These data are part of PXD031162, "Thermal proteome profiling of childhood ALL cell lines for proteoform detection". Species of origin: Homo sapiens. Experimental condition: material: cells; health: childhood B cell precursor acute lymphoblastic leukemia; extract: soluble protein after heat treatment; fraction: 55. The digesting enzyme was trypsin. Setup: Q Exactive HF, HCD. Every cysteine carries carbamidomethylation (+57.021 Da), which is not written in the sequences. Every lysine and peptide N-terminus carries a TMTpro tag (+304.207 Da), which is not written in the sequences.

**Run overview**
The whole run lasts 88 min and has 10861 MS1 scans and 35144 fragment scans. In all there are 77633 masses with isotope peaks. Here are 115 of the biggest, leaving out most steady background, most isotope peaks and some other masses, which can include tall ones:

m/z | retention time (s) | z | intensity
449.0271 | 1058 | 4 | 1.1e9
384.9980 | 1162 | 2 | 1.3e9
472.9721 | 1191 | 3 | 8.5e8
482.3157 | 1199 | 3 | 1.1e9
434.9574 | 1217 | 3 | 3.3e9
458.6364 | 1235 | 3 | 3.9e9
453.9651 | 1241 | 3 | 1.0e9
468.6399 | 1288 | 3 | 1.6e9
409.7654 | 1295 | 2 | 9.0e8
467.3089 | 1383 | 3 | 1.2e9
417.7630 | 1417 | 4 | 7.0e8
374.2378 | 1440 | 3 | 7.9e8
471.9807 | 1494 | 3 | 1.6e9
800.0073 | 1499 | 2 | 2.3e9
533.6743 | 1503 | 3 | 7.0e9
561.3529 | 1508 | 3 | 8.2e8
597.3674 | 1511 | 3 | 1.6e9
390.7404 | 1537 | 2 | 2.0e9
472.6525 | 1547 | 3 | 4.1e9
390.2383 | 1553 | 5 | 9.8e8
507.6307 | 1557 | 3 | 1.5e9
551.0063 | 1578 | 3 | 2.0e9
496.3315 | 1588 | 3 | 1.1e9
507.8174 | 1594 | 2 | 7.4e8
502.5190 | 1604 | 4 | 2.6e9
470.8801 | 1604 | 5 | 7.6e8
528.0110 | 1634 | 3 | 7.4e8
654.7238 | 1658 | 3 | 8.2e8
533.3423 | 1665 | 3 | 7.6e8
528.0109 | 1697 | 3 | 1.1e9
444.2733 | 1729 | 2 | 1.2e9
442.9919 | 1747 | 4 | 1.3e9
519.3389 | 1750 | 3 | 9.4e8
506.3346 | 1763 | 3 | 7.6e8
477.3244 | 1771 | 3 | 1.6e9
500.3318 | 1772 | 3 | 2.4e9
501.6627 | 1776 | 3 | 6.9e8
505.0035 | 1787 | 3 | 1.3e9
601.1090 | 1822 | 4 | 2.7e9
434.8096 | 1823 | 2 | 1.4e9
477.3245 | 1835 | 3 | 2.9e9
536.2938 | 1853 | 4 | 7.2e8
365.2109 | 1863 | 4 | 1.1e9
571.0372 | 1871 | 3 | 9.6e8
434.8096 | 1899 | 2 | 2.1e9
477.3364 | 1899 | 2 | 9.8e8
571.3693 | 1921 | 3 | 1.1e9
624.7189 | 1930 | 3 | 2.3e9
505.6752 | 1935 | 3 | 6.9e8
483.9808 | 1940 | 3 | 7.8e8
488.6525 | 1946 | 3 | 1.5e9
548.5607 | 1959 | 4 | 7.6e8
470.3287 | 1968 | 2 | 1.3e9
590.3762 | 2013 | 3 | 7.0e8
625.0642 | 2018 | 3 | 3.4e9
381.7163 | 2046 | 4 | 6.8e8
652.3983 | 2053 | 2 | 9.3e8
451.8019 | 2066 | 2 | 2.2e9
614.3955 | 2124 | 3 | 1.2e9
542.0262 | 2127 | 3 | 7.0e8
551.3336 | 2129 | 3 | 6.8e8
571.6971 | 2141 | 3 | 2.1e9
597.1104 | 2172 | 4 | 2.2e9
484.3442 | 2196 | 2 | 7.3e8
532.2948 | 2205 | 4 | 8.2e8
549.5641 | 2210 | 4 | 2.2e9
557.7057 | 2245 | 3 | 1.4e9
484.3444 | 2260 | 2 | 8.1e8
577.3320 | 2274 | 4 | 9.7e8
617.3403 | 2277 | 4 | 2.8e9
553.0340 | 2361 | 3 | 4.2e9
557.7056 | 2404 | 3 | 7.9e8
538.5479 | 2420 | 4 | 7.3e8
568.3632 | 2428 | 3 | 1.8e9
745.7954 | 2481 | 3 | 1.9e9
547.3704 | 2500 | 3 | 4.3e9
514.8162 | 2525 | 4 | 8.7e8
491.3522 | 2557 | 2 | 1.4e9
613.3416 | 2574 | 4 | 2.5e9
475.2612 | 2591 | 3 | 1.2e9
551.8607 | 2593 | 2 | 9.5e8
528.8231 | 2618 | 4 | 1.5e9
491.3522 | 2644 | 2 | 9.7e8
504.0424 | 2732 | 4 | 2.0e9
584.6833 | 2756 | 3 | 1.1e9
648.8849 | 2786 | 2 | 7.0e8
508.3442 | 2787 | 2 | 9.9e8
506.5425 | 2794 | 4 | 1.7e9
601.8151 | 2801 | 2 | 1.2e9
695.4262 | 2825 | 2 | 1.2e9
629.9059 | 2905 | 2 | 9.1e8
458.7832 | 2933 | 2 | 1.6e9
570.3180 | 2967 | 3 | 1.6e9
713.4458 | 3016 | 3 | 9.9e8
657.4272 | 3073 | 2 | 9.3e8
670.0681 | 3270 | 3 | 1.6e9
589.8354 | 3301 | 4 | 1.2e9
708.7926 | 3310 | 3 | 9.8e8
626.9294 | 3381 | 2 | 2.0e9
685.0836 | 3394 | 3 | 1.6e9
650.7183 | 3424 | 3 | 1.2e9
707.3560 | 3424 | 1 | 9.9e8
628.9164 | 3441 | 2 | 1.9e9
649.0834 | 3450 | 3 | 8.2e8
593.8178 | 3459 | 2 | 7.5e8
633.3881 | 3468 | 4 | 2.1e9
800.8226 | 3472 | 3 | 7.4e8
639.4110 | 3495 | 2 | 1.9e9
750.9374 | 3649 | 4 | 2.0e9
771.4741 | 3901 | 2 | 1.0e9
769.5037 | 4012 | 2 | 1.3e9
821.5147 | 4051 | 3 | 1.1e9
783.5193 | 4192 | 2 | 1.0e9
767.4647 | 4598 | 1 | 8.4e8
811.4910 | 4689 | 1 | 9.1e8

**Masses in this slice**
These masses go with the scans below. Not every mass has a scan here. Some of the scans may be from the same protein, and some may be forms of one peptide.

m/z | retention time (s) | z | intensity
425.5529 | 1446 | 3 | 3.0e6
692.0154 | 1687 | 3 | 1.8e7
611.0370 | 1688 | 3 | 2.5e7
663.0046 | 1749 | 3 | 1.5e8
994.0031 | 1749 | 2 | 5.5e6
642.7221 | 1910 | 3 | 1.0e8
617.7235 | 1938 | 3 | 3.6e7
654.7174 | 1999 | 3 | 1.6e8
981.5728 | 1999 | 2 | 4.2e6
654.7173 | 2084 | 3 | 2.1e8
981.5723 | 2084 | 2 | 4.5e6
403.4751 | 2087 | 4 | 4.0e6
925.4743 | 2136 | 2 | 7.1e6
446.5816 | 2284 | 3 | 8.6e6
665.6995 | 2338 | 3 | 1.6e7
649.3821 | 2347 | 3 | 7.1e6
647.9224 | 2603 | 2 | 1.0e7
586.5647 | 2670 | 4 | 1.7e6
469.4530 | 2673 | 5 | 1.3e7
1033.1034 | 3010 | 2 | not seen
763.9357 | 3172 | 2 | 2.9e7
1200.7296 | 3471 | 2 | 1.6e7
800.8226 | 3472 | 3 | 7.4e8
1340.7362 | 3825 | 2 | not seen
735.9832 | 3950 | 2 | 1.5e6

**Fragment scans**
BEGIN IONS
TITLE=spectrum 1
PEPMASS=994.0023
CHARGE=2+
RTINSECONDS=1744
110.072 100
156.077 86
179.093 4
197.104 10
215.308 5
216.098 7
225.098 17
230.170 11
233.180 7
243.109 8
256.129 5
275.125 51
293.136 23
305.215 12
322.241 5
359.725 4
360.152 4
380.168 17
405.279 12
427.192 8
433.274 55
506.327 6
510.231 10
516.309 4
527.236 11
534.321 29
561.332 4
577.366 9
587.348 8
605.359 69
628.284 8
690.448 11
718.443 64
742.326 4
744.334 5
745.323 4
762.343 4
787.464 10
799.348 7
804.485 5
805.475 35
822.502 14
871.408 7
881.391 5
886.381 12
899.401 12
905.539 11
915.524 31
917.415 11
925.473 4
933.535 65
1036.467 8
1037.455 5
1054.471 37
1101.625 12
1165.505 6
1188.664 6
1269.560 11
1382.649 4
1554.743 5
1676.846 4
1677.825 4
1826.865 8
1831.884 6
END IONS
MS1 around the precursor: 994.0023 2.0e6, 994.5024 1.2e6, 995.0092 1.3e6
What each peak is: 110.072 -> immonium H, 156.077 -> y1, 605.359 -> b3, 933.535 -> b6, 718.443 -> b4, 433.274 -> b1, 275.125 -> y2-H2O, 1054.471 -> y10, 805.475 -> b5, 915.524 -> b6-H2O, 534.321 -> b2, 293.136 -> y2, 380.168 -> y3, 225.098 -> int. SH, 1101.625 -> b8, 886.381 -> y8, 405.279 -> a1, 305.215 -> tag ion, 527.236 -> y4, 690.448 -> a4, 1269.560 -> y12, 905.539 -> a6, 197.104 -> int. SH-CO, 787.464 -> b5-H2O, 577.366 -> a3, 427.192 -> int. PASGN, 587.348 -> b3-H2O, 628.284 -> y5, 1036.467 -> y10-H2O, 799.348 -> y7, 216.098 -> int. SQ, 1188.664 -> b9, 1165.505 -> y11-NH3, 506.327 -> a2, 1554.743 -> y15, 1037.455 -> y10-NH3, 256.129 -> int. PAS, 1382.649 -> y13, 360.152 -> int. SGNT, 516.309 -> b2-H2O, 742.326 -> y6, 1676.846 -> b14-H2O
Proposed sequence: QTAISQPASGNTFSHH (99%)
Protein: Ubiquitin-associated protein 2-like (UBAP2L, Q14157)

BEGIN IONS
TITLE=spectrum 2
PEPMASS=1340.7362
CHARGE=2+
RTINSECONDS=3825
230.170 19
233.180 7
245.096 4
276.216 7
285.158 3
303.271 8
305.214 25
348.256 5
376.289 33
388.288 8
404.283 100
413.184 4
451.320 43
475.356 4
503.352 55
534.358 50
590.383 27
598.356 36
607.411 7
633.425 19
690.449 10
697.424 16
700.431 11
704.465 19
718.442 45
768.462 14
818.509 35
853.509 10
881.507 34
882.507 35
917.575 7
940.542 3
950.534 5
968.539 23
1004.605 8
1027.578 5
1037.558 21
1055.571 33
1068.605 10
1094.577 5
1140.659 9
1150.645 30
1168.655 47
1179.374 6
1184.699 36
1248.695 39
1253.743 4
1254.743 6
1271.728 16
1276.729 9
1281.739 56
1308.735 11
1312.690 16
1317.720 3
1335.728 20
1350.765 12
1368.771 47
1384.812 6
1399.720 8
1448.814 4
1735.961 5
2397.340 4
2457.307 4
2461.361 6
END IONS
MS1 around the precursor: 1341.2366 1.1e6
What each peak is: 404.283 -> b1, 1281.739 -> b9, 503.352 -> b2, 534.358 -> y2-CH4SO, 1368.771 -> b10, 1168.655 -> b8, 718.442 -> b4, 451.320 -> y1, 1248.695 -> y9-CH4SO, 598.356 -> y2, 882.507 -> y5, 818.509 -> y5-CH4SO, 881.507 -> b5, 376.289 -> a1, 1055.571 -> b7, 1150.645 -> b8-H2O, 590.383 -> b3, 305.214 -> tag ion, 968.539 -> b6, 1037.558 -> b7-H2O, 1335.728 -> y10-CH4SO, 633.425 -> y3-CH4SO, 704.465 -> y4-CH4SO, 1312.690 -> y9, 697.424 -> y3, 768.462 -> y4, 1350.765 -> b10-H2O, 700.431 -> b4-H2O, 1308.735 -> parent-CH4SO++, 1068.605 -> y7, 690.449 -> a4, 853.509 -> a5, 1140.659 -> a8, 1399.720 -> y10, 1004.605 -> y7-CH4SO, 917.575 -> y6-CH4SO, 1254.743 -> a9 iso1, 950.534 -> b6-H2O, 1735.961 -> y14-CH4SO, 1027.578 -> a7, 475.356 -> a2, 1253.743 -> a9, 1448.814 -> y11-CH4SO, 245.096 -> int. PM(+15.99), 940.542 -> a6, 285.158 -> int. VNA
Proposed sequence: VVSQYSSLLSPM(+15.99)SVNAVM(+15.99)K (99%)
Protein: T-complex protein 1 subunit delta (CCT4, P50991)

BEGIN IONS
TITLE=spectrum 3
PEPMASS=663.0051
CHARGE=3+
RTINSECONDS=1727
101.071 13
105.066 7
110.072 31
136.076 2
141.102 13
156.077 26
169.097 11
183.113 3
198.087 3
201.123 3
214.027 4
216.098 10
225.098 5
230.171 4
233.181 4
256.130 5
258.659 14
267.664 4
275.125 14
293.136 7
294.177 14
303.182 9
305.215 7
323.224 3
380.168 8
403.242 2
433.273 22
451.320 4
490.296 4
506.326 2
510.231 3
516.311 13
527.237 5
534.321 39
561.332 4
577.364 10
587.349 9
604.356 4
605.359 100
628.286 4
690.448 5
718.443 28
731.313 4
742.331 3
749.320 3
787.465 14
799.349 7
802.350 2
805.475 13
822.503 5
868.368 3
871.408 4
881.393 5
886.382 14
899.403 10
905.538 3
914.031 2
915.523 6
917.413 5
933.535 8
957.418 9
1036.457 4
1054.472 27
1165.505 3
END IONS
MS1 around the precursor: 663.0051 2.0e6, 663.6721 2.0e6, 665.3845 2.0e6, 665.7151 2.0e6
The same neutral mass as scan 1, in a different charge state and at about the same time. Shared peaks include that scan's y2, y3, y4, y5, y6, y7, y8 and y10.
What each peak is: 605.359 -> b3, 534.321 -> b2, 110.072 -> immonium H, 718.443 -> b4, 1054.472 -> y10, 156.077 -> y1, 433.273 -> b1, 787.465 -> b5-H2O, 275.125 -> y2-H2O, 886.382 -> y8, 141.102 -> int. PA-CO, 805.475 -> b5, 101.071 -> immonium Q, 516.311 -> b2-H2O, 169.097 -> int. PA, 577.364 -> a3, 216.098 -> int. SQ, 957.418 -> y9, 587.349 -> b3-H2O, 380.168 -> y3, 933.535 -> b6, 305.215 -> tag ion, 799.349 -> y7, 293.136 -> y2, 915.523 -> b6-H2O, 527.237 -> y4, 225.098 -> int. SH, 690.448 -> a4, 256.130 -> int. PAS, 1036.457 -> y10-H2O, 628.286 -> y5, 201.123 -> int. IS, 183.113 -> int. IS-H2O, 868.368 -> y8-H2O, 742.331 -> y6, 198.087 -> int. SQ-H2O, 1165.505 -> y11-NH3, 905.538 -> a6, 506.326 -> a2
Proposed sequence: QTAISQPASGNTFSHH (99%)
Protein: Ubiquitin-associated protein 2-like (UBAP2L, Q14157)

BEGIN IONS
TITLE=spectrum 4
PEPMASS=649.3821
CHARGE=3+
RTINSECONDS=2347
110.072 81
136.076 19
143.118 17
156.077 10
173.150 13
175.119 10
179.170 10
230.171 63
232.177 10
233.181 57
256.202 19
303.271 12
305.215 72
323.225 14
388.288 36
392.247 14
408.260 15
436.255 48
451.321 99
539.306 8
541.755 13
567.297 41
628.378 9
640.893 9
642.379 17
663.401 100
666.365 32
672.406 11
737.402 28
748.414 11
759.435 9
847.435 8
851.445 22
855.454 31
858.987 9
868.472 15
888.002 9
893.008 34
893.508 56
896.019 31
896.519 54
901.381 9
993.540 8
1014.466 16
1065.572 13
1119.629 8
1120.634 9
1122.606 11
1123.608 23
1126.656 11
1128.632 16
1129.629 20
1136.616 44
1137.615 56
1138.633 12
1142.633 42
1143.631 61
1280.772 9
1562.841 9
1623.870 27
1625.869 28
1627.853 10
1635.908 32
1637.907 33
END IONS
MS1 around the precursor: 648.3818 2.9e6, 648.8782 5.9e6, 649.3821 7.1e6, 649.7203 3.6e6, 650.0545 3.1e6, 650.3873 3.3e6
What each peak is: 663.401 -> y3, 451.321 -> y1, 305.215 -> tag ion, 436.255 -> b1, 567.297 -> b2, 666.365 -> b3, 737.402 -> b4, 851.445 -> b5, 642.379 -> b6++, 408.260 -> a1, 748.414 -> b8++, 1280.772 -> y6, 640.893 -> y6++, 759.435 -> int. NKPD, 539.306 -> a2
Proposed sequence: MMVANKPDK (90%)
Protein: Sorting nexin-2 (SNX2, O60749)

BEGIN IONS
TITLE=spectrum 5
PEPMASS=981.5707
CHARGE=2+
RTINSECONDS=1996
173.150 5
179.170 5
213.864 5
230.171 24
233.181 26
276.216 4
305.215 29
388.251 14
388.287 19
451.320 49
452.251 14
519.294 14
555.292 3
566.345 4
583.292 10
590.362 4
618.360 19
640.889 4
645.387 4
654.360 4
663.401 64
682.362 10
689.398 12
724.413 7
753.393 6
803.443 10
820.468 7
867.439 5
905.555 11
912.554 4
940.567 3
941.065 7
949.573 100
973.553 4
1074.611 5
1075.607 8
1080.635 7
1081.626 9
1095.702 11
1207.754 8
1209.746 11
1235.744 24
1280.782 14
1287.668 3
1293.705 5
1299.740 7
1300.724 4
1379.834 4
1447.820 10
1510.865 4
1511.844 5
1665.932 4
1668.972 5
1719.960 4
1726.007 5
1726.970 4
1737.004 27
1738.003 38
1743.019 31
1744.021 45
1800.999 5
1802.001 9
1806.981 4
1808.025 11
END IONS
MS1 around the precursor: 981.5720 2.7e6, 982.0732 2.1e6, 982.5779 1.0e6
Relative to scan 4, this peptide measures about 16.00 Da heavier. Shared peaks include that scan's y1, y3, y6 and y6++. Moved by the same mass: scan 4's b1 to 452.251, b2 to 583.292, b3 to 682.362, b4 to 753.393, b5 to 867.439.
What each peak is: 949.573 -> parent-CH4SO++, 663.401 -> y3, 451.320 -> y1, 305.215 -> tag ion, 1235.744 -> b6-CH4SO, 618.360 -> b3-CH4SO, 519.294 -> b2-CH4SO, 452.251 -> b1, 1280.782 -> y6, 689.398 -> b4-CH4SO, 1095.702 -> y4, 1209.746 -> y5, 803.443 -> b5-CH4SO, 1447.820 -> b8-CH4SO, 583.292 -> b2, 682.362 -> b3, 1299.740 -> b6, 753.393 -> b4, 867.439 -> b5, 654.360 -> a3, 1379.834 -> y7, 640.889 -> y6++, 566.345 -> y2, 645.387 -> y3-H2O, 555.292 -> a2
Proposed sequence: M(+15.99)MVANKPDK (98%)
Protein: Sorting nexin-2 (SNX2, O60749)

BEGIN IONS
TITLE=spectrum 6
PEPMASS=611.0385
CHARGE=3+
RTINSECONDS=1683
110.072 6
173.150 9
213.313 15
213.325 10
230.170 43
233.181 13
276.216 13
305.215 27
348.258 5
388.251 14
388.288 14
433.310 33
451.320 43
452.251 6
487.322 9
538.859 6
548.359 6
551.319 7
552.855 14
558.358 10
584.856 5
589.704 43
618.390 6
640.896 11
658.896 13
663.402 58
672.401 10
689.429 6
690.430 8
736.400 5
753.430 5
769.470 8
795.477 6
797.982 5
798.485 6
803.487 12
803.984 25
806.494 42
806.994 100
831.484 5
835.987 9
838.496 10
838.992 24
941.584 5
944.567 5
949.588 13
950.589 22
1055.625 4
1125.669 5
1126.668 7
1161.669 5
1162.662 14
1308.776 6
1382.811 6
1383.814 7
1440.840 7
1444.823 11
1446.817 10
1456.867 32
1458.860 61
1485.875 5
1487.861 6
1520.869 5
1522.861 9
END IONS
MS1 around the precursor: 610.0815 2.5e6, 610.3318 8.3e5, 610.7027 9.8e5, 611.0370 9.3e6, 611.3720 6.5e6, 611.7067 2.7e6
Compared with scan 5, this peptide measures about 131.03 Da lighter. Recurring here: scan 5's b1, y1, y3 and y6++. Shifted by that mass: scan 5's b3 to 551.319 (b2 here), b5 to 736.400 (b4 here).
What each peak is: 663.402 -> y3, 589.704 -> parent-CH4SO+++, 451.320 -> y1, 433.310 -> y1-H2O, 305.215 -> tag ion, 640.896 -> y6++, 672.401 -> b4-CH4SO, 558.358 -> b3-CH4SO, 487.322 -> b2-CH4SO, 690.430 -> y7++, 551.319 -> b2, 548.359 -> y4++, 452.251 -> b1, 736.400 -> b4, 584.856 -> b5++
Proposed sequence: M(+15.99)VANKPDK (98%)
Protein: Sorting nexin-2 (SNX2, O60749)

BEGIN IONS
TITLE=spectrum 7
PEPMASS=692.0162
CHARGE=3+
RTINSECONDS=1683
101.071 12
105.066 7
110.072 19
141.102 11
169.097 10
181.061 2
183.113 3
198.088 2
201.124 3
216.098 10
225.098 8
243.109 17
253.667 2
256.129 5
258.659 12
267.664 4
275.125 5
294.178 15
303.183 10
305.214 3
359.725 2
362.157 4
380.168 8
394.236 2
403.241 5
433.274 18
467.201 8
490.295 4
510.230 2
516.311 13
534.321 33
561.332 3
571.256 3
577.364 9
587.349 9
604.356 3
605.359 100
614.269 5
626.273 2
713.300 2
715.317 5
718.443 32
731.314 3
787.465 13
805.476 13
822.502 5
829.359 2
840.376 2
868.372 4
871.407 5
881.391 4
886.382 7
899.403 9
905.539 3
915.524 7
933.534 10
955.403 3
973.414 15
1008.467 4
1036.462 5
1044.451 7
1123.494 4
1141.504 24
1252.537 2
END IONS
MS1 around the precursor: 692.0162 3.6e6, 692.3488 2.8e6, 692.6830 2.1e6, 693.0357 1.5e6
Compared with scan 3, the neutral mass is about 87.03 Da heavier. Recurring here: that scan's b1, b2, b3, b4, b5 and b6. Moved by the same mass: that scan's y1 to 243.109 (y2 here), y2 to 380.168 (y3 here), y3 to 467.201 (y4 here), y4 to 614.269 (y5 here), y5 to 715.317 (y6 here).
What each peak is: 605.359 -> b3, 534.321 -> b2, 718.443 -> b4, 1141.504 -> y11, 110.072 -> immonium H, 433.274 -> b1, 243.109 -> y2, 973.414 -> y9, 787.465 -> b5-H2O, 805.476 -> b5, 516.311 -> b2-H2O, 101.071 -> immonium Q, 141.102 -> int. PA-CO, 933.534 -> b6, 169.097 -> int. PA, 216.098 -> int. SQ, 577.364 -> a3, 587.349 -> b3-H2O, 380.168 -> y3, 467.201 -> y4, 225.098 -> y2-H2O, 1044.451 -> y10, 886.382 -> y8, 915.524 -> b6-H2O, 614.269 -> y5, 275.125 -> int. HH, 715.317 -> y6, 256.129 -> int. PAS, 1123.494 -> y11-H2O, 868.372 -> y8-H2O, 362.157 -> y3-H2O, 201.124 -> int. IS, 955.403 -> y9-H2O, 571.256 -> y11++, 305.214 -> tag ion, 183.113 -> int. IS-H2O, 905.539 -> a6, 198.088 -> int. SQ-H2O, 829.359 -> y7, 1252.537 -> y12-NH3
Proposed sequence: QTAISQPASGNTFSHHS (99%)
Protein: Ubiquitin-associated protein 2-like (UBAP2L, Q14157)

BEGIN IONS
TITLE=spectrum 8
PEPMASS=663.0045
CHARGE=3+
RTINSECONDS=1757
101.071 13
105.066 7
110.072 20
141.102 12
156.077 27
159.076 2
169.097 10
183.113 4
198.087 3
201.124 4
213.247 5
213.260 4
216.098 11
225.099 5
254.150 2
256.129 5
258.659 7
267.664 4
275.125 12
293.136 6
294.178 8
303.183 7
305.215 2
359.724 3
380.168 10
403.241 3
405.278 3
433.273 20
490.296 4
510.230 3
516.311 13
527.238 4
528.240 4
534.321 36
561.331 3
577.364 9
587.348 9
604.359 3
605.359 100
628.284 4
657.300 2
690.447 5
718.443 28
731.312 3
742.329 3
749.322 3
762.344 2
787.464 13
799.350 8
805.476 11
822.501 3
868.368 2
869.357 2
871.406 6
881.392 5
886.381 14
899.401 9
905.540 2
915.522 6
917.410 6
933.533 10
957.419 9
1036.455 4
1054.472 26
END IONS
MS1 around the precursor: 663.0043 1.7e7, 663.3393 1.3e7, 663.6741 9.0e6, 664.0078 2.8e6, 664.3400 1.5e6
Same neutral mass as scan 1, at another charge and at about the same time. Recurring here: that scan's y2, y3, y4, y5, y6, y7, y8 and y10.
What each peak is: 605.359 -> b3, 534.321 -> b2, 718.443 -> b4, 156.077 -> y1, 1054.472 -> y10, 433.273 -> b1, 110.072 -> immonium H, 886.381 -> y8, 787.464 -> b5-H2O, 516.311 -> b2-H2O, 101.071 -> immonium Q, 141.102 -> int. PA-CO, 275.125 -> y2-H2O, 805.476 -> b5, 216.098 -> int. SQ, 933.533 -> b6, 169.097 -> int. PA, 380.168 -> y3, 577.364 -> a3, 957.419 -> y9, 587.348 -> b3-H2O, 799.350 -> y7, 293.136 -> y2, 915.522 -> b6-H2O, 256.129 -> int. PAS, 225.099 -> int. SH, 690.447 -> a4, 528.240 -> int. PASGNT, 201.124 -> int. IS, 1036.455 -> y10-H2O, 527.238 -> y4, 183.113 -> int. IS-H2O, 628.284 -> y5, 198.087 -> int. SQ-H2O, 405.278 -> a1, 742.329 -> y6, 305.215 -> tag ion, 159.076 -> int. AS, 868.368 -> y8-H2O, 905.540 -> a6, 869.357 -> y8-NH3
Proposed sequence: QTAISQPASGNTFSHH (99%)
Protein: Ubiquitin-associated protein 2-like (UBAP2L, Q14157)

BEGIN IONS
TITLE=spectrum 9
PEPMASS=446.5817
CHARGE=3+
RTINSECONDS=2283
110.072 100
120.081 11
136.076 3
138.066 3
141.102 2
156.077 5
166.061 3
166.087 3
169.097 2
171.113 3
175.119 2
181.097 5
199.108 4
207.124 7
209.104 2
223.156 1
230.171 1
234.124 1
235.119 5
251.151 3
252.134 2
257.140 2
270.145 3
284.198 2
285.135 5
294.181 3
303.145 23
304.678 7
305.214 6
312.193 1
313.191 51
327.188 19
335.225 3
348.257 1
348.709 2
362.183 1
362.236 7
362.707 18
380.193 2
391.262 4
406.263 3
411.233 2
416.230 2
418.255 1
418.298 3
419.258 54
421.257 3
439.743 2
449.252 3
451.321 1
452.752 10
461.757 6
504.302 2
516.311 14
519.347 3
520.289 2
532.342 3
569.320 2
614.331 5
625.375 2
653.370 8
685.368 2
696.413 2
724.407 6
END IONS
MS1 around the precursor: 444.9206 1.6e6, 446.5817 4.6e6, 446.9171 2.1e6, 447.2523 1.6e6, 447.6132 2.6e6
What each peak is: 110.072 -> immonium H, 419.258 -> b1, 303.145 -> y2, 327.188 -> b3++, 362.707 -> b4++, 516.311 -> b2, 120.081 -> immonium F, 452.752 -> b6-H2O++, 653.370 -> b3, 207.124 -> int. PH-CO, 724.407 -> b4, 305.214 -> tag ion, 461.757 -> b6++, 285.135 -> y2-H2O, 181.097 -> int. PT-H2O, 614.331 -> y5, 235.119 -> int. PH, 199.108 -> int. PT, 391.262 -> a1, 251.151 -> int. IH, 166.087 -> y1, 449.252 -> int. PTIH, 270.145 -> int. APT, 294.181 -> int. PTI-H2O, 171.113 -> int. PT-CO, 252.134 -> int. APT-H2O, 169.097 -> int. AP, 625.375 -> a3, 685.368 -> y6, 416.230 -> y3, 141.102 -> int. AP-CO, 209.104 -> int. HA, 696.413 -> a4, 411.233 -> b5++, 223.156 -> int. IH-CO, 312.193 -> int. PTI
Proposed sequence: NPHAPTIHF (99%)
Protein: Oxygen-dependent coproporphyrinogen-III oxidase, mitochondrial (CPOX, P36551)

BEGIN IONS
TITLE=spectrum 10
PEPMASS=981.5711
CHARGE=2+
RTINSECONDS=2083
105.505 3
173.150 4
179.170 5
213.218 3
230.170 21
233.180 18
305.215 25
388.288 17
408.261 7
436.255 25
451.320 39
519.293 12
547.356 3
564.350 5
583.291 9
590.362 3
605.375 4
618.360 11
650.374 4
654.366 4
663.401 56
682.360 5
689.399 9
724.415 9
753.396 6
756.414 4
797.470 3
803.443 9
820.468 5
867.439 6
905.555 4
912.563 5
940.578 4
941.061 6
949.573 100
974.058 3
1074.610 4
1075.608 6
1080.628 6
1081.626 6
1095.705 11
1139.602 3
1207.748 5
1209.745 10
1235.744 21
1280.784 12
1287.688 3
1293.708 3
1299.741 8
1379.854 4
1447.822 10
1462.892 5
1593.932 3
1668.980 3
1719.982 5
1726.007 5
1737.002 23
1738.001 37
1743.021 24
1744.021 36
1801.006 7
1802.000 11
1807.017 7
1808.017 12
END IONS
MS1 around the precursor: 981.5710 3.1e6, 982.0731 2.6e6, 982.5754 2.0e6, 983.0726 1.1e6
The same precursor as scan 5. A modification may sit on another residue here, which would move the fragments between the two sites. Shared peaks include scan 5's b5, b6, y1, y3, y4, y5, y6 and y7.
What each peak is: 949.573 -> parent-CH4SO++, 663.401 -> y3, 451.320 -> y1, 436.255 -> b1, 305.215 -> tag ion, 1235.744 -> b6-CH4SO, 519.293 -> b2-CH4SO, 1280.784 -> y6, 618.360 -> b3-CH4SO, 1095.705 -> y4, 1447.822 -> b8-CH4SO, 1209.745 -> y5, 583.291 -> b2, 803.443 -> b5-CH4SO, 689.399 -> b4-CH4SO, 1299.741 -> b6, 408.261 -> a1, 867.439 -> b5, 753.396 -> b4, 682.360 -> b3, 1462.892 -> y8-CH4SO, 1379.854 -> y7, 756.414 -> b8++, 605.375 -> y5++, 654.366 -> a3, 650.374 -> b6++
Proposed sequence: MM(+15.99)VANKPDK (98%)
Protein: Sorting nexin-2 (SNX2, O60749)

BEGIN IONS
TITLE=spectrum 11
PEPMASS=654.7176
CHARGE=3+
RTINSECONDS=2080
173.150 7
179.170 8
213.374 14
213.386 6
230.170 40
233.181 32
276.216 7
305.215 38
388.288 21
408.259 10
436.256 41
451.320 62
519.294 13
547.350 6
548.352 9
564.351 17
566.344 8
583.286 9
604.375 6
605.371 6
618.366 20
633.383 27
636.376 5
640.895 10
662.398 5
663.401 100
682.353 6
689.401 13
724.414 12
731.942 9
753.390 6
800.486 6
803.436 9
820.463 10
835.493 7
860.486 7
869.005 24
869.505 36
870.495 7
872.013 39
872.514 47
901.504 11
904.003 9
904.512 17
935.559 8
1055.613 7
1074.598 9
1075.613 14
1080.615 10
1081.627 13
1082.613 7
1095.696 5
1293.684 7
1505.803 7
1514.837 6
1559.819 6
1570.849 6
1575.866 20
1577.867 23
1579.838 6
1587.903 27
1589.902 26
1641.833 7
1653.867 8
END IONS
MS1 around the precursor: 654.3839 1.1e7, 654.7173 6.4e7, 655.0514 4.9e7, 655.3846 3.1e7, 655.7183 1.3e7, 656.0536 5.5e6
Same neutral mass as scan 10, at another charge and at about the same time. The peaks in common include scan 10's b1, b2, b3, b4, y1, y3, y4 and y5++.
What each peak is: 663.401 -> y3, 451.320 -> y1, 436.256 -> b1, 305.215 -> tag ion, 633.383 -> parent-CH4SO+++, 640.895 -> y6++, 408.259 -> a1, 583.286 -> b2, 803.436 -> b5-CH4SO, 548.352 -> y4++, 566.344 -> y2, 605.371 -> y5++, 753.390 -> b4, 682.353 -> b3, 1095.696 -> y4
Proposed sequence: MM(+15.99)VANKPDK (98%)
Protein: Sorting nexin-2 (SNX2, O60749)

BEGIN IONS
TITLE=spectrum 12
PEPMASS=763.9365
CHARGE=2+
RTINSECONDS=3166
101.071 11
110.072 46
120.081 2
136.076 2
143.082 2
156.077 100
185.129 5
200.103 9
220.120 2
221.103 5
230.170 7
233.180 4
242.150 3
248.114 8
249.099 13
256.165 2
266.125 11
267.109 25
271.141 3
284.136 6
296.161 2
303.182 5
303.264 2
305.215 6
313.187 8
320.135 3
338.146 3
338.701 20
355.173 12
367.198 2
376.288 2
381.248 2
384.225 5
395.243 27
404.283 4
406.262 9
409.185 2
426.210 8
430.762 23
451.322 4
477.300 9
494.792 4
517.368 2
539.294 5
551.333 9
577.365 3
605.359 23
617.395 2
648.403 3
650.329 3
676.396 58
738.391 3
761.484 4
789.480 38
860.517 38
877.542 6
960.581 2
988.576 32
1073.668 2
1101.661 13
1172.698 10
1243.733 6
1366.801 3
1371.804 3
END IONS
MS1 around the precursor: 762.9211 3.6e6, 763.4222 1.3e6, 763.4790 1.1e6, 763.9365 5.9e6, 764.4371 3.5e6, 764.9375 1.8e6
What each peak is: 156.077 -> y1, 676.396 -> b4, 110.072 -> immonium H, 789.480 -> b5, 860.517 -> b6, 988.576 -> b7, 267.109 -> y2-NH3, 605.359 -> b3, 1101.661 -> b8, 355.173 -> y3, 101.071 -> immonium Q, 266.125 -> y2-H2O, 1172.698 -> b9, 406.262 -> b1, 200.103 -> int. AQ, 477.300 -> b2, 426.210 -> y4, 313.187 -> int. QAL, 284.136 -> y2, 305.215 -> tag ion, 1243.733 -> b10, 384.225 -> int. AQAL, 539.294 -> y5, 185.129 -> int. AL, 761.484 -> a5, 648.403 -> a4, 271.141 -> int. AQA, 1371.804 -> b11, 577.365 -> a3, 338.146 -> y3-NH3, 738.391 -> y7, 650.329 -> y6-NH3, 242.150 -> int. QL, 960.581 -> a7, 256.165 -> int. ALA, 409.185 -> y4-NH3, 1073.668 -> a8, 143.082 -> int. AA
Proposed sequence: TAQALAQLAAQH (99%)
Protein: Ubiquitin-associated protein 2-like (UBAP2L, Q14157)

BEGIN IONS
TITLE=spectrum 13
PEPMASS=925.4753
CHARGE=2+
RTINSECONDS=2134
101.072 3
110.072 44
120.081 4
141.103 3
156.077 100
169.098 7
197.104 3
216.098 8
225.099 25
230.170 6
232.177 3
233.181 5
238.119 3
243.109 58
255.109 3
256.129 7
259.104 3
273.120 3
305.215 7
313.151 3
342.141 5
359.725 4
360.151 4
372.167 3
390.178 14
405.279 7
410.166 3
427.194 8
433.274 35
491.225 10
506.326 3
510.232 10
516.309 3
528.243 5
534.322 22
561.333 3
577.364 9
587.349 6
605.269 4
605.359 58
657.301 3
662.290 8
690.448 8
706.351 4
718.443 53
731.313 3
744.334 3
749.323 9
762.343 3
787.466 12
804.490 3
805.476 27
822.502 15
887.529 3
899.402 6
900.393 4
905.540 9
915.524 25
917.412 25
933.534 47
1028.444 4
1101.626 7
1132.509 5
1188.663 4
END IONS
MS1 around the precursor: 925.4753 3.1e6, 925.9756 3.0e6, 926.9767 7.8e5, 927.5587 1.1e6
Relative to scan 1, this peptide measures about 137.05 Da lighter. Recurring here: scan 1's b2, b3, b4, b5, b6, b8, b9 and y1. Shifted by that mass: scan 1's y3 to 243.109 (y2 here), y4 to 390.178 (y3 here), y5 to 491.225 (y4 here), y6 to 605.269 (y5 here), y7 to 662.290 (y6 here).
What each peak is: 156.077 -> y1, 243.109 -> y2, 605.359 -> b3, 718.443 -> b4, 933.534 -> b6, 110.072 -> immonium H, 433.274 -> b1, 805.476 -> b5, 917.412 -> y9, 225.099 -> y2-H2O, 915.524 -> b6-H2O, 534.322 -> b2, 390.178 -> y3, 787.466 -> b5-H2O, 491.225 -> y4, 905.540 -> a6, 577.364 -> a3, 749.323 -> y7, 690.448 -> a4, 427.194 -> int. PASGN, 662.290 -> y6, 216.098 -> int. SQ, 405.279 -> a1, 1101.626 -> b8, 305.215 -> tag ion, 256.129 -> int. PAS, 169.098 -> int. PA, 587.349 -> b3-H2O, 899.402 -> y9-H2O, 528.243 -> int. PASGNT, 1132.509 -> y11, 900.393 -> y9-NH3, 120.081 -> immonium F, 1188.663 -> b9, 605.269 -> y5, 360.151 -> int. SGNT, 1028.444 -> y10-NH3, 259.104 -> int. SGN, 506.326 -> a2, 313.151 -> int. SQP, 141.103 -> int. PA-CO, 238.119 -> int. PAS-H2O, 516.309 -> b2-H2O, 731.313 -> y7-H2O, 273.120 -> int. GNT, 255.109 -> int. GNT-H2O, 101.072 -> immonium Q, 372.167 -> y3-H2O
Proposed sequence: QTAISQPASGNTFSH (99%)
Protein: Ubiquitin-associated protein 2-like (UBAP2L, Q14157)

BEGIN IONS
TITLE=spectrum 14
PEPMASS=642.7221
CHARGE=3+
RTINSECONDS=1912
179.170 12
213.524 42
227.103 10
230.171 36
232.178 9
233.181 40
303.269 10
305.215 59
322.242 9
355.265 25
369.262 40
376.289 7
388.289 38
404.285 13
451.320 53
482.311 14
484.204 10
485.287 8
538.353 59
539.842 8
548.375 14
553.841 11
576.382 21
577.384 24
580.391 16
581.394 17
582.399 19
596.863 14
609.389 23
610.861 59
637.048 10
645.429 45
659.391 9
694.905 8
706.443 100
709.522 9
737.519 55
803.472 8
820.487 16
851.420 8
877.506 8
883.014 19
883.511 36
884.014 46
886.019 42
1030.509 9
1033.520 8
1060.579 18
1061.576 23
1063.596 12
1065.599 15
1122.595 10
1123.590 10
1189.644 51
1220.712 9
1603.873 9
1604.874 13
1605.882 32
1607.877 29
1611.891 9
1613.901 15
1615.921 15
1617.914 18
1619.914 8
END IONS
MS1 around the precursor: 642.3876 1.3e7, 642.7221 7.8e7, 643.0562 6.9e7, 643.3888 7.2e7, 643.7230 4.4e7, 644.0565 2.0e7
What each peak is: 706.443 -> y4, 610.861 -> b5++, 538.353 -> y2, 305.215 -> tag ion, 737.519 -> b1, 451.320 -> y1, 1189.644 -> y8, 369.262 -> b1++, 609.389 -> y3, 820.487 -> y5, 482.311 -> b3++, 553.841 -> b4++, 484.204 -> int. PEE(+14.02)N, 637.048 -> parent-NH3+++, 1220.712 -> b5, 709.522 -> a1, 659.391 -> b6++, 694.905 -> b7++
Proposed sequence: KPEE(+14.02)NPASK (85%) or something else (15%)
Protein: Eukaryotic translation initiation factor 4B (EIF4B, P23588)

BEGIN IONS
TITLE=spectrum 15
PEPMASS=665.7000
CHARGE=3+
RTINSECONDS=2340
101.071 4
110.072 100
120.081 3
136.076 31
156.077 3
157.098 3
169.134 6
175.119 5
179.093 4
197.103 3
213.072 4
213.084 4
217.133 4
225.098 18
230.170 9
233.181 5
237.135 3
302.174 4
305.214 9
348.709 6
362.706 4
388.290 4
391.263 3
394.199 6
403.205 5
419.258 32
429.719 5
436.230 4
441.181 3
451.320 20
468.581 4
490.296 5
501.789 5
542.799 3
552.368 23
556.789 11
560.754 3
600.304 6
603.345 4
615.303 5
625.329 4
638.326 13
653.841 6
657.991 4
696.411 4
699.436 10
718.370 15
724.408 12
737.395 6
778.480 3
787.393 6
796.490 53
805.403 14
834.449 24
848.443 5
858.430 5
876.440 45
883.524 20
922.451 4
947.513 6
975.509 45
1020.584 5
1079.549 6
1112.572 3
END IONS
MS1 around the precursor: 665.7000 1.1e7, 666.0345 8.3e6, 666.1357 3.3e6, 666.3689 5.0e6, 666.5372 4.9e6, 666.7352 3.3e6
What each peak is: 110.072 -> immonium H, 796.490 -> y4, 975.509 -> b7, 876.440 -> b6, 419.258 -> b1, 552.368 -> y2, 451.320 -> y1, 883.524 -> y5, 225.098 -> int. HS, 718.370 -> b4, 805.403 -> b5, 556.789 -> b8++, 699.436 -> y3, 305.214 -> tag ion, 947.513 -> a7, 787.393 -> b5-H2O, 600.304 -> b9++, 858.430 -> b6-H2O, 848.443 -> a6, 501.789 -> y6-H2O++, 1020.584 -> y6, 603.345 -> b3, 197.103 -> int. HS-CO, 1112.572 -> b8, 237.135 -> int. VH, 120.081 -> immonium F, 391.263 -> a1, 778.480 -> y4-H2O
Proposed sequence: NPSDSAVHSPFTK (99%)
Protein: Ubiquitin-associated protein 2-like (UBAP2L, Q14157)

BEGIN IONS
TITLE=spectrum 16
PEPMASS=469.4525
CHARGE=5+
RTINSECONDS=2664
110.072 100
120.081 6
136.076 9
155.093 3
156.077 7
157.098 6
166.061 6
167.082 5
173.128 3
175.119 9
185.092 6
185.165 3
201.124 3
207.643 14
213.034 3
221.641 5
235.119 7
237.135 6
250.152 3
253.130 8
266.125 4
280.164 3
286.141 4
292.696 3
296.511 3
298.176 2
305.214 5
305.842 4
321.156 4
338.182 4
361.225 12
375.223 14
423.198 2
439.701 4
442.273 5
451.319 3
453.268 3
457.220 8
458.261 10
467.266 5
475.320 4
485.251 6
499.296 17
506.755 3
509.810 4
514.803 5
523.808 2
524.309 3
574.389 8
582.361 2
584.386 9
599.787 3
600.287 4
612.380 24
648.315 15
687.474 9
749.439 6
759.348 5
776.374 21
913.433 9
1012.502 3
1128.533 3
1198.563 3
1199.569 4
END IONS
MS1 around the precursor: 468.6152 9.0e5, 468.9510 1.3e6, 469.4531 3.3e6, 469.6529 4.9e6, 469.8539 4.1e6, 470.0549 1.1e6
What each peak is: 110.072 -> immonium H, 612.380 -> b3, 776.374 -> y5, 499.296 -> b2, 648.315 -> y4, 375.223 -> b4++, 458.261 -> b6-H2O++, 175.119 -> y1, 913.433 -> y6, 136.076 -> immonium Y, 584.386 -> a3, 457.220 -> y6++, 235.119 -> int. HP, 749.439 -> b4, 237.135 -> int. VH, 120.081 -> immonium F, 485.251 -> y3, 157.098 -> int. PS-CO, 185.092 -> int. PS, 467.266 -> b6++, 305.214 -> tag ion, 442.273 -> b1, 221.641 -> b1++, 759.348 -> y5-NH3, 167.082 -> int. PS-H2O, 514.803 -> b7-H2O++, 1199.569 -> y9 iso1, 321.156 -> y2-NH3, 600.287 -> y9++ iso1, 286.141 -> int. VAD, 338.182 -> y2, 266.125 -> int. HQ, 201.124 -> int. SL, 599.787 -> y9++, 173.128 -> int. SL-CO, 1198.563 -> y9, 1012.502 -> y7, 250.152 -> b2++, 506.755 -> y7++, 524.309 -> b7++ iso1, 280.164 -> int. PSL-H2O, 523.808 -> b7++, 298.176 -> int. PSL, 423.198 -> int. ADVH
Proposed sequence: HGIHPSLVADVHQYFYR (99%)
Protein: Deubiquitinating protein VCPIP1 (VCPIP1, Q96JH7)

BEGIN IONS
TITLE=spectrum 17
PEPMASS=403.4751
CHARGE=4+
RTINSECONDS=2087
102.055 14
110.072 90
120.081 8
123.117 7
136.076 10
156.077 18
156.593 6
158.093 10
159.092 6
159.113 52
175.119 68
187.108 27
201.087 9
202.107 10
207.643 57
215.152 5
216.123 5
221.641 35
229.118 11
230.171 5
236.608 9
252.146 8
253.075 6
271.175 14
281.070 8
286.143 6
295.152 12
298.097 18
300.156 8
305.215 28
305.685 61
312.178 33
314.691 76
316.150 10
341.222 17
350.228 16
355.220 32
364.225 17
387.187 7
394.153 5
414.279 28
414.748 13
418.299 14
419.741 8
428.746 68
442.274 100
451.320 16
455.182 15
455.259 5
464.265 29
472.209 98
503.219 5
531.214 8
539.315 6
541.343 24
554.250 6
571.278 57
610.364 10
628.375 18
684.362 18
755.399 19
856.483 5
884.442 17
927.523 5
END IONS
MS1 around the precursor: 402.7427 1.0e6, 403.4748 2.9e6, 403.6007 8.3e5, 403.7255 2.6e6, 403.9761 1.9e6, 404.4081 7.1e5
What each peak is: 442.274 -> b1, 472.209 -> y3, 110.072 -> immonium H, 314.691 -> b3++, 428.746 -> b5++, 175.119 -> y1, 305.685 -> b3-H2O++, 571.278 -> y4, 159.113 -> int. VS-CO, 221.641 -> b1++, 312.178 -> y2, 355.220 -> b4-H2O++, 464.265 -> b6++, 305.215 -> tag ion, 414.279 -> a1, 187.108 -> int. VS, 541.343 -> b2, 755.399 -> y6, 628.375 -> b3, 298.097 -> int. CH, 684.362 -> y5, 364.225 -> b4++, 884.442 -> y7, 455.182 -> y3-NH3, 271.175 -> b2++, 102.055 -> immonium E, 295.152 -> y2-NH3, 229.118 -> int. VE, 158.093 -> y1-NH3, 316.150 -> int. SVE, 610.364 -> b3-H2O, 201.087 -> int. EA, 236.608 -> y3++, 300.156 -> int. VEA, 419.741 -> b5-H2O++, 387.187 -> int. SVEA, 156.593 -> y2++, 554.250 -> y4-NH3, 286.143 -> y4++, 927.523 -> b6, 455.259 -> b6-H2O++, 856.483 -> b5
Proposed sequence: HVSVEALVCHR (99%)
Protein: Sorting nexin-2 (SNX2, O60749)

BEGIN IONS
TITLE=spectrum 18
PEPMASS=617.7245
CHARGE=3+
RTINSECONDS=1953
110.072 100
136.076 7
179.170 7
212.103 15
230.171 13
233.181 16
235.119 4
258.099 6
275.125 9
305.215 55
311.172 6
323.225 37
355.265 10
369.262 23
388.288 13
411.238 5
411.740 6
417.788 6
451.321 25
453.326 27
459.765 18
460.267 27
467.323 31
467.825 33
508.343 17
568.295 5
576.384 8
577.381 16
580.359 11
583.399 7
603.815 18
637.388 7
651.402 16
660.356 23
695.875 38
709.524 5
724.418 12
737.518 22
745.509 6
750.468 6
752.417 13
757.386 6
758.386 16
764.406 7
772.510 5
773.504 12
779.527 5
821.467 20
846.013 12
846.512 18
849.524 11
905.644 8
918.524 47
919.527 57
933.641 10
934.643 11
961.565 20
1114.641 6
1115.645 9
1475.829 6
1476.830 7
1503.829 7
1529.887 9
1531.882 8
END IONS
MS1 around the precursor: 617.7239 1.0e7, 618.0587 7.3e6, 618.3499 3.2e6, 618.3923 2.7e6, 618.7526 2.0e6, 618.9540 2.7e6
What each peak is: 305.215 -> tag ion, 918.524 -> y6, 467.825 -> b3++ iso1, 467.323 -> b3++, 451.321 -> y1, 369.262 -> b1++, 737.518 -> b1, 821.467 -> y5, 459.765 -> y6++, 508.343 -> y2, 724.418 -> y4, 934.643 -> b3 iso1, 933.641 -> b3, 905.644 -> a3, 637.388 -> y3, 417.788 -> b2++, 1114.641 -> y8, 709.524 -> a1, 411.238 -> y5++
Proposed sequence: KPVPPSEGK (99%)
Protein: Bcl-2-like protein 13 (BCL2L13, Q9BXK5)

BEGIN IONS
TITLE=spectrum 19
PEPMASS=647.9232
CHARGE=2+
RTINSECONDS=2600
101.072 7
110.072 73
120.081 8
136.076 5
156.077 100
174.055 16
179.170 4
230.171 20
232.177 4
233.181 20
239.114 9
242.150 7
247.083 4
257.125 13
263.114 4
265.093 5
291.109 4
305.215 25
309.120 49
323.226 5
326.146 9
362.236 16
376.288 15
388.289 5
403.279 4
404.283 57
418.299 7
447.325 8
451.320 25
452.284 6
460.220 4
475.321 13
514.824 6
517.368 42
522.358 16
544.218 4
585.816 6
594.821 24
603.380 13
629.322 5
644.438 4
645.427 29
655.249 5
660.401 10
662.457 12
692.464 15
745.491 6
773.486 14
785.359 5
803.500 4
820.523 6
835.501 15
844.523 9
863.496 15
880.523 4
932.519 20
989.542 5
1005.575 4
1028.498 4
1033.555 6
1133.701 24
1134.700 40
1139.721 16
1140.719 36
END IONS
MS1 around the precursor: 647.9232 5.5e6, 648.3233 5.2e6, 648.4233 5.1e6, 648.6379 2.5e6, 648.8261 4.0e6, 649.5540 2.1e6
What each peak is: 305.215 -> tag ion, 451.320 -> y1, 522.358 -> y2, 362.236 -> b1, 692.464 -> y4, 773.486 -> b5, 475.321 -> b2, 603.380 -> b3, 660.401 -> b4, 844.523 -> b6, 447.325 -> a2, 101.072 -> immonium Q, 820.523 -> y5, 745.491 -> a5, 803.500 -> y5-NH3
Proposed sequence: GIQGLAK (99%)
Protein: Flap endonuclease 1 (FEN1, P39748)

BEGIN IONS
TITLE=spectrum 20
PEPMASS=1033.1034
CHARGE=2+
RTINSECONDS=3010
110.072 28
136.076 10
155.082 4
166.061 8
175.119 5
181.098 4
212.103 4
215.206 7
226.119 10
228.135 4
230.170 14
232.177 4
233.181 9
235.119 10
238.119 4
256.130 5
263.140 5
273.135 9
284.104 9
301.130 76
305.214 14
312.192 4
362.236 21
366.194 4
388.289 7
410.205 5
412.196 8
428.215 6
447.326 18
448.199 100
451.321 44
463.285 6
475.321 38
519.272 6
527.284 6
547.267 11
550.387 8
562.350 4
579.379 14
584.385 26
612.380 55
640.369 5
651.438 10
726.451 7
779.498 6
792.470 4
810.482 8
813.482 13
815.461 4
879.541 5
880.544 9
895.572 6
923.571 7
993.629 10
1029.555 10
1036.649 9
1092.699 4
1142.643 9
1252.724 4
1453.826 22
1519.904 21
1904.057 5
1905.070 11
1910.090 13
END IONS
What each peak is: 612.380 -> b3, 451.321 -> y1, 475.321 -> b2, 110.072 -> immonium H, 584.385 -> a3, 1453.826 -> y10, 362.236 -> b1, 447.326 -> a2, 305.214 -> tag ion, 579.379 -> y2, 813.482 -> y4, 235.119 -> int. HP, 1029.555 -> y6, 1036.649 -> b7, 1142.643 -> y7, 810.482 -> b5, 923.571 -> b6, 726.451 -> y3, 895.572 -> a6, 1252.724 -> b9, 312.192 -> int. PTI, 792.470 -> b5-H2O, 562.350 -> b8++
Proposed sequence: GIHPTIISESFQK (99%)
Protein: T-complex protein 1 subunit delta (CCT4, P50991)

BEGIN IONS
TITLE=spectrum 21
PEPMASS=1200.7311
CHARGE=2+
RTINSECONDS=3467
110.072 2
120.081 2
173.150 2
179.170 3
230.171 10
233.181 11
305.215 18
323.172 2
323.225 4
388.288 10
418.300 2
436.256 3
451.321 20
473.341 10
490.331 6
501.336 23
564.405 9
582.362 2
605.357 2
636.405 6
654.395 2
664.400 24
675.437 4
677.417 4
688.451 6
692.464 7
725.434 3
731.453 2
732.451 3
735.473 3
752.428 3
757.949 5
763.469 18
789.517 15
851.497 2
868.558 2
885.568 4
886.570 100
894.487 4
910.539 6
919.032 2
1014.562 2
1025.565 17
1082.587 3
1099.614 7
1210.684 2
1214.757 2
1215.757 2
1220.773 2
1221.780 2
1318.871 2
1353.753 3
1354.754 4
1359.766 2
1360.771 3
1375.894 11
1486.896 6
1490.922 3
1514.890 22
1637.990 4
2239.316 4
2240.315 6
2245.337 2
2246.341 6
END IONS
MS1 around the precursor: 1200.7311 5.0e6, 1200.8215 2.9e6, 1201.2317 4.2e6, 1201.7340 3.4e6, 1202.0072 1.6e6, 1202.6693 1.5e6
What each peak is: 886.570 -> y5, 664.400 -> b3, 501.336 -> b2, 1514.890 -> b8, 451.321 -> y1, 305.215 -> tag ion, 763.469 -> b4, 1025.565 -> b6, 789.517 -> y4, 1375.894 -> y7, 473.341 -> a2, 564.405 -> y2, 692.464 -> y3, 636.405 -> a3, 1486.896 -> a8, 490.331 -> int. GK, 910.539 -> b5, 688.451 -> y7++, 757.949 -> b8++, 675.437 -> y3-NH3, 1637.990 -> y9, 735.473 -> a4, 1082.587 -> b7, 1490.922 -> y8, 752.428 -> int. FDGK, 436.256 -> int. PPQL, 919.032 -> b11++, 323.172 -> int. PPQ, 605.357 -> int. DGK, 1318.871 -> y6, 120.081 -> immonium F
Proposed sequence: PVYVFDGKPPQLK (99%)
Protein: Flap endonuclease 1 (FEN1, P39748)

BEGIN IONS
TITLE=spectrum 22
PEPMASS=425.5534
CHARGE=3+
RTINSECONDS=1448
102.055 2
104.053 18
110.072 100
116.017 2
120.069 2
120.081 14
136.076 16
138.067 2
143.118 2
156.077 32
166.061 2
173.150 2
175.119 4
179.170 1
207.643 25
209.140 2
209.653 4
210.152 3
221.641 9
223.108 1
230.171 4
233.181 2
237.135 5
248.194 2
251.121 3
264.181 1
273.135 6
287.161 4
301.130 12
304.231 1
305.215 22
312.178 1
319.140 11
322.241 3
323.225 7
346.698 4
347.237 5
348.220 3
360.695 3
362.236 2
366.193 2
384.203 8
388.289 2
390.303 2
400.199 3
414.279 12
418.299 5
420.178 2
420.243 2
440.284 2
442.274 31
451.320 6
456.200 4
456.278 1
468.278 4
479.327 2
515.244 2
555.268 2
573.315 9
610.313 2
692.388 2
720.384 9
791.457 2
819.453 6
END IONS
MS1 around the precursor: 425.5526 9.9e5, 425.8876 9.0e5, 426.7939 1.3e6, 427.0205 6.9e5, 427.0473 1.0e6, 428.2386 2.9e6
What each peak is: 110.072 -> immonium H, 156.077 -> y1, 442.274 -> b1, 305.215 -> tag ion, 104.053 -> immonium M, 136.076 -> immonium Y, 120.081 -> immonium F, 414.279 -> a1, 301.130 -> y2-H2O, 319.140 -> y2, 221.641 -> b1++, 720.384 -> b3, 573.315 -> b2, 384.203 -> int. FVH, 819.453 -> b4, 237.135 -> int. VH, 456.200 -> y3, 287.161 -> b2++, 360.695 -> b3++, 400.199 -> int. VHY, 692.388 -> a3, 555.268 -> y4, 791.457 -> a4, 138.067 -> y1-H2O, 209.140 -> int. VH-CO, 515.244 -> int. MFVH
Proposed sequence: HMFVHYH (99%)
Protein: Mitogen-activated protein kinase kinase kinase 2 (MAP3K2, Q9Y2U5)

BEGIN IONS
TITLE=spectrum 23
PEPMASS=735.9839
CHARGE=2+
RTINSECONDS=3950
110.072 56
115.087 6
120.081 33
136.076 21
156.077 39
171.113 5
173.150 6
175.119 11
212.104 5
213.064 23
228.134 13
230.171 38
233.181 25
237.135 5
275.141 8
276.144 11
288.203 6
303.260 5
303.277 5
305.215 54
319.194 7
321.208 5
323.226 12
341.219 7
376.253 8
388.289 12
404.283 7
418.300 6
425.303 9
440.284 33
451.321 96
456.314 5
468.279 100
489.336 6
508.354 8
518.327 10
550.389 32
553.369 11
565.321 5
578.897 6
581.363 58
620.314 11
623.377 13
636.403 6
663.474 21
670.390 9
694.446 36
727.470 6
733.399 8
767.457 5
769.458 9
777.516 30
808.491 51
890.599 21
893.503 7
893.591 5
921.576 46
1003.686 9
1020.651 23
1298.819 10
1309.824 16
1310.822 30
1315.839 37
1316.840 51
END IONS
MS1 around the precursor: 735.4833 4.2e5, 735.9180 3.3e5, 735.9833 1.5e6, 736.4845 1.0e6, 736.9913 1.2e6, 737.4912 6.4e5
What each peak is: 468.279 -> b1, 451.321 -> y1, 581.363 -> b2, 305.215 -> tag ion, 808.491 -> b4, 921.576 -> b5, 694.446 -> b3, 440.284 -> a1, 550.389 -> y2, 777.516 -> y4, 1020.651 -> b6, 890.599 -> y5, 663.474 -> y3, 136.076 -> immonium Y, 228.134 -> int. LN, 553.369 -> a2, 1003.686 -> y6, 341.219 -> int. ILN, 727.470 -> parent-NH3++
Proposed sequence: YILNLVK (99%)
Protein: T-complex protein 1 subunit delta (CCT4, P50991)

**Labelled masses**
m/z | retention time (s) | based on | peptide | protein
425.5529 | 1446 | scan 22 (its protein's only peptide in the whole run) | HMFVHYH | MAP3K2 (rests on one peptide)
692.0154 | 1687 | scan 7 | QTAISQPASGNTFSHHS | UBAP2L
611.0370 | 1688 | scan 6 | M(+15.99)VANKPDK | SNX2
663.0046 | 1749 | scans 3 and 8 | QTAISQPASGNTFSHH | UBAP2L
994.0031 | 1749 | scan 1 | QTAISQPASGNTFSHH | UBAP2L
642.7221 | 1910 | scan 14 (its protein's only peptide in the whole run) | KPEE(+14.02)NPASK | EIF4B (rests on one peptide)
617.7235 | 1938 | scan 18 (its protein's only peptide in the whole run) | KPVPPSEGK | BCL2L13 (rests on one peptide)
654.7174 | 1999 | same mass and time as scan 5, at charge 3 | M(+15.99)MVANKPDK | SNX2
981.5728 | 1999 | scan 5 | M(+15.99)MVANKPDK | SNX2
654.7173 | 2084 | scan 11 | MM(+15.99)VANKPDK | SNX2
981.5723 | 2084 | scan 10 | MM(+15.99)VANKPDK | SNX2
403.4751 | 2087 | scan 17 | HVSVEALVCHR | SNX2
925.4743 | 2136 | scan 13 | QTAISQPASGNTFSH | UBAP2L
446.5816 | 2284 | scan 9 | NPHAPTIHF | CPOX
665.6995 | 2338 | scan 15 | NPSDSAVHSPFTK | UBAP2L
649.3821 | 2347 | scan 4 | MMVANKPDK | SNX2
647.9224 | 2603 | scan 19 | GIQGLAK | FEN1
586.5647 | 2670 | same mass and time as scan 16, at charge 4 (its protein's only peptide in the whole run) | HGIHPSLVADVHQYFYR | VCPIP1 (rests on one peptide)
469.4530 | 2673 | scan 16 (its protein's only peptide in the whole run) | HGIHPSLVADVHQYFYR | VCPIP1 (rests on one peptide)
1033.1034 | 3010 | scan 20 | GIHPTIISESFQK | CCT4
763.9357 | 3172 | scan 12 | TAQALAQLAAQH | UBAP2L
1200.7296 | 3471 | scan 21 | PVYVFDGKPPQLK | FEN1
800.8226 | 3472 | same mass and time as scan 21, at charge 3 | PVYVFDGKPPQLK | FEN1
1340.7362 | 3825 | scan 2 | VVSQYSSLLSPM(+15.99)SVNAVM(+15.99)K | CCT4
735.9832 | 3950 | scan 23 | YILNLVK | CCT4

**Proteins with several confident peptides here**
- Scans 1, 3, 7, 8, 12, 13 and 15: 5 peptides of Ubiquitin-associated protein 2-like (UBAP2L, Q14157). These scans cover residues 321-337, 368-379 and 408-420 of its 1087 residues.
- Scans 2, 20 and 23: 3 peptides of T-complex protein 1 subunit delta (CCT4, P50991). These scans cover residues 127-139, 175-193 and 282-288 of its 539 residues.
- Scans 4, 5, 6, 10, 11 and 17: 3 peptides of Sorting nexin-2 (SNX2, O60749). These scans cover residues 324-334 and 434-442 of its 519 residues.
- Scans 19 and 21: 2 peptides of Flap endonuclease 1 (FEN1, P39748). These scans cover residues 2-8 and 81-93 of its 380 residues.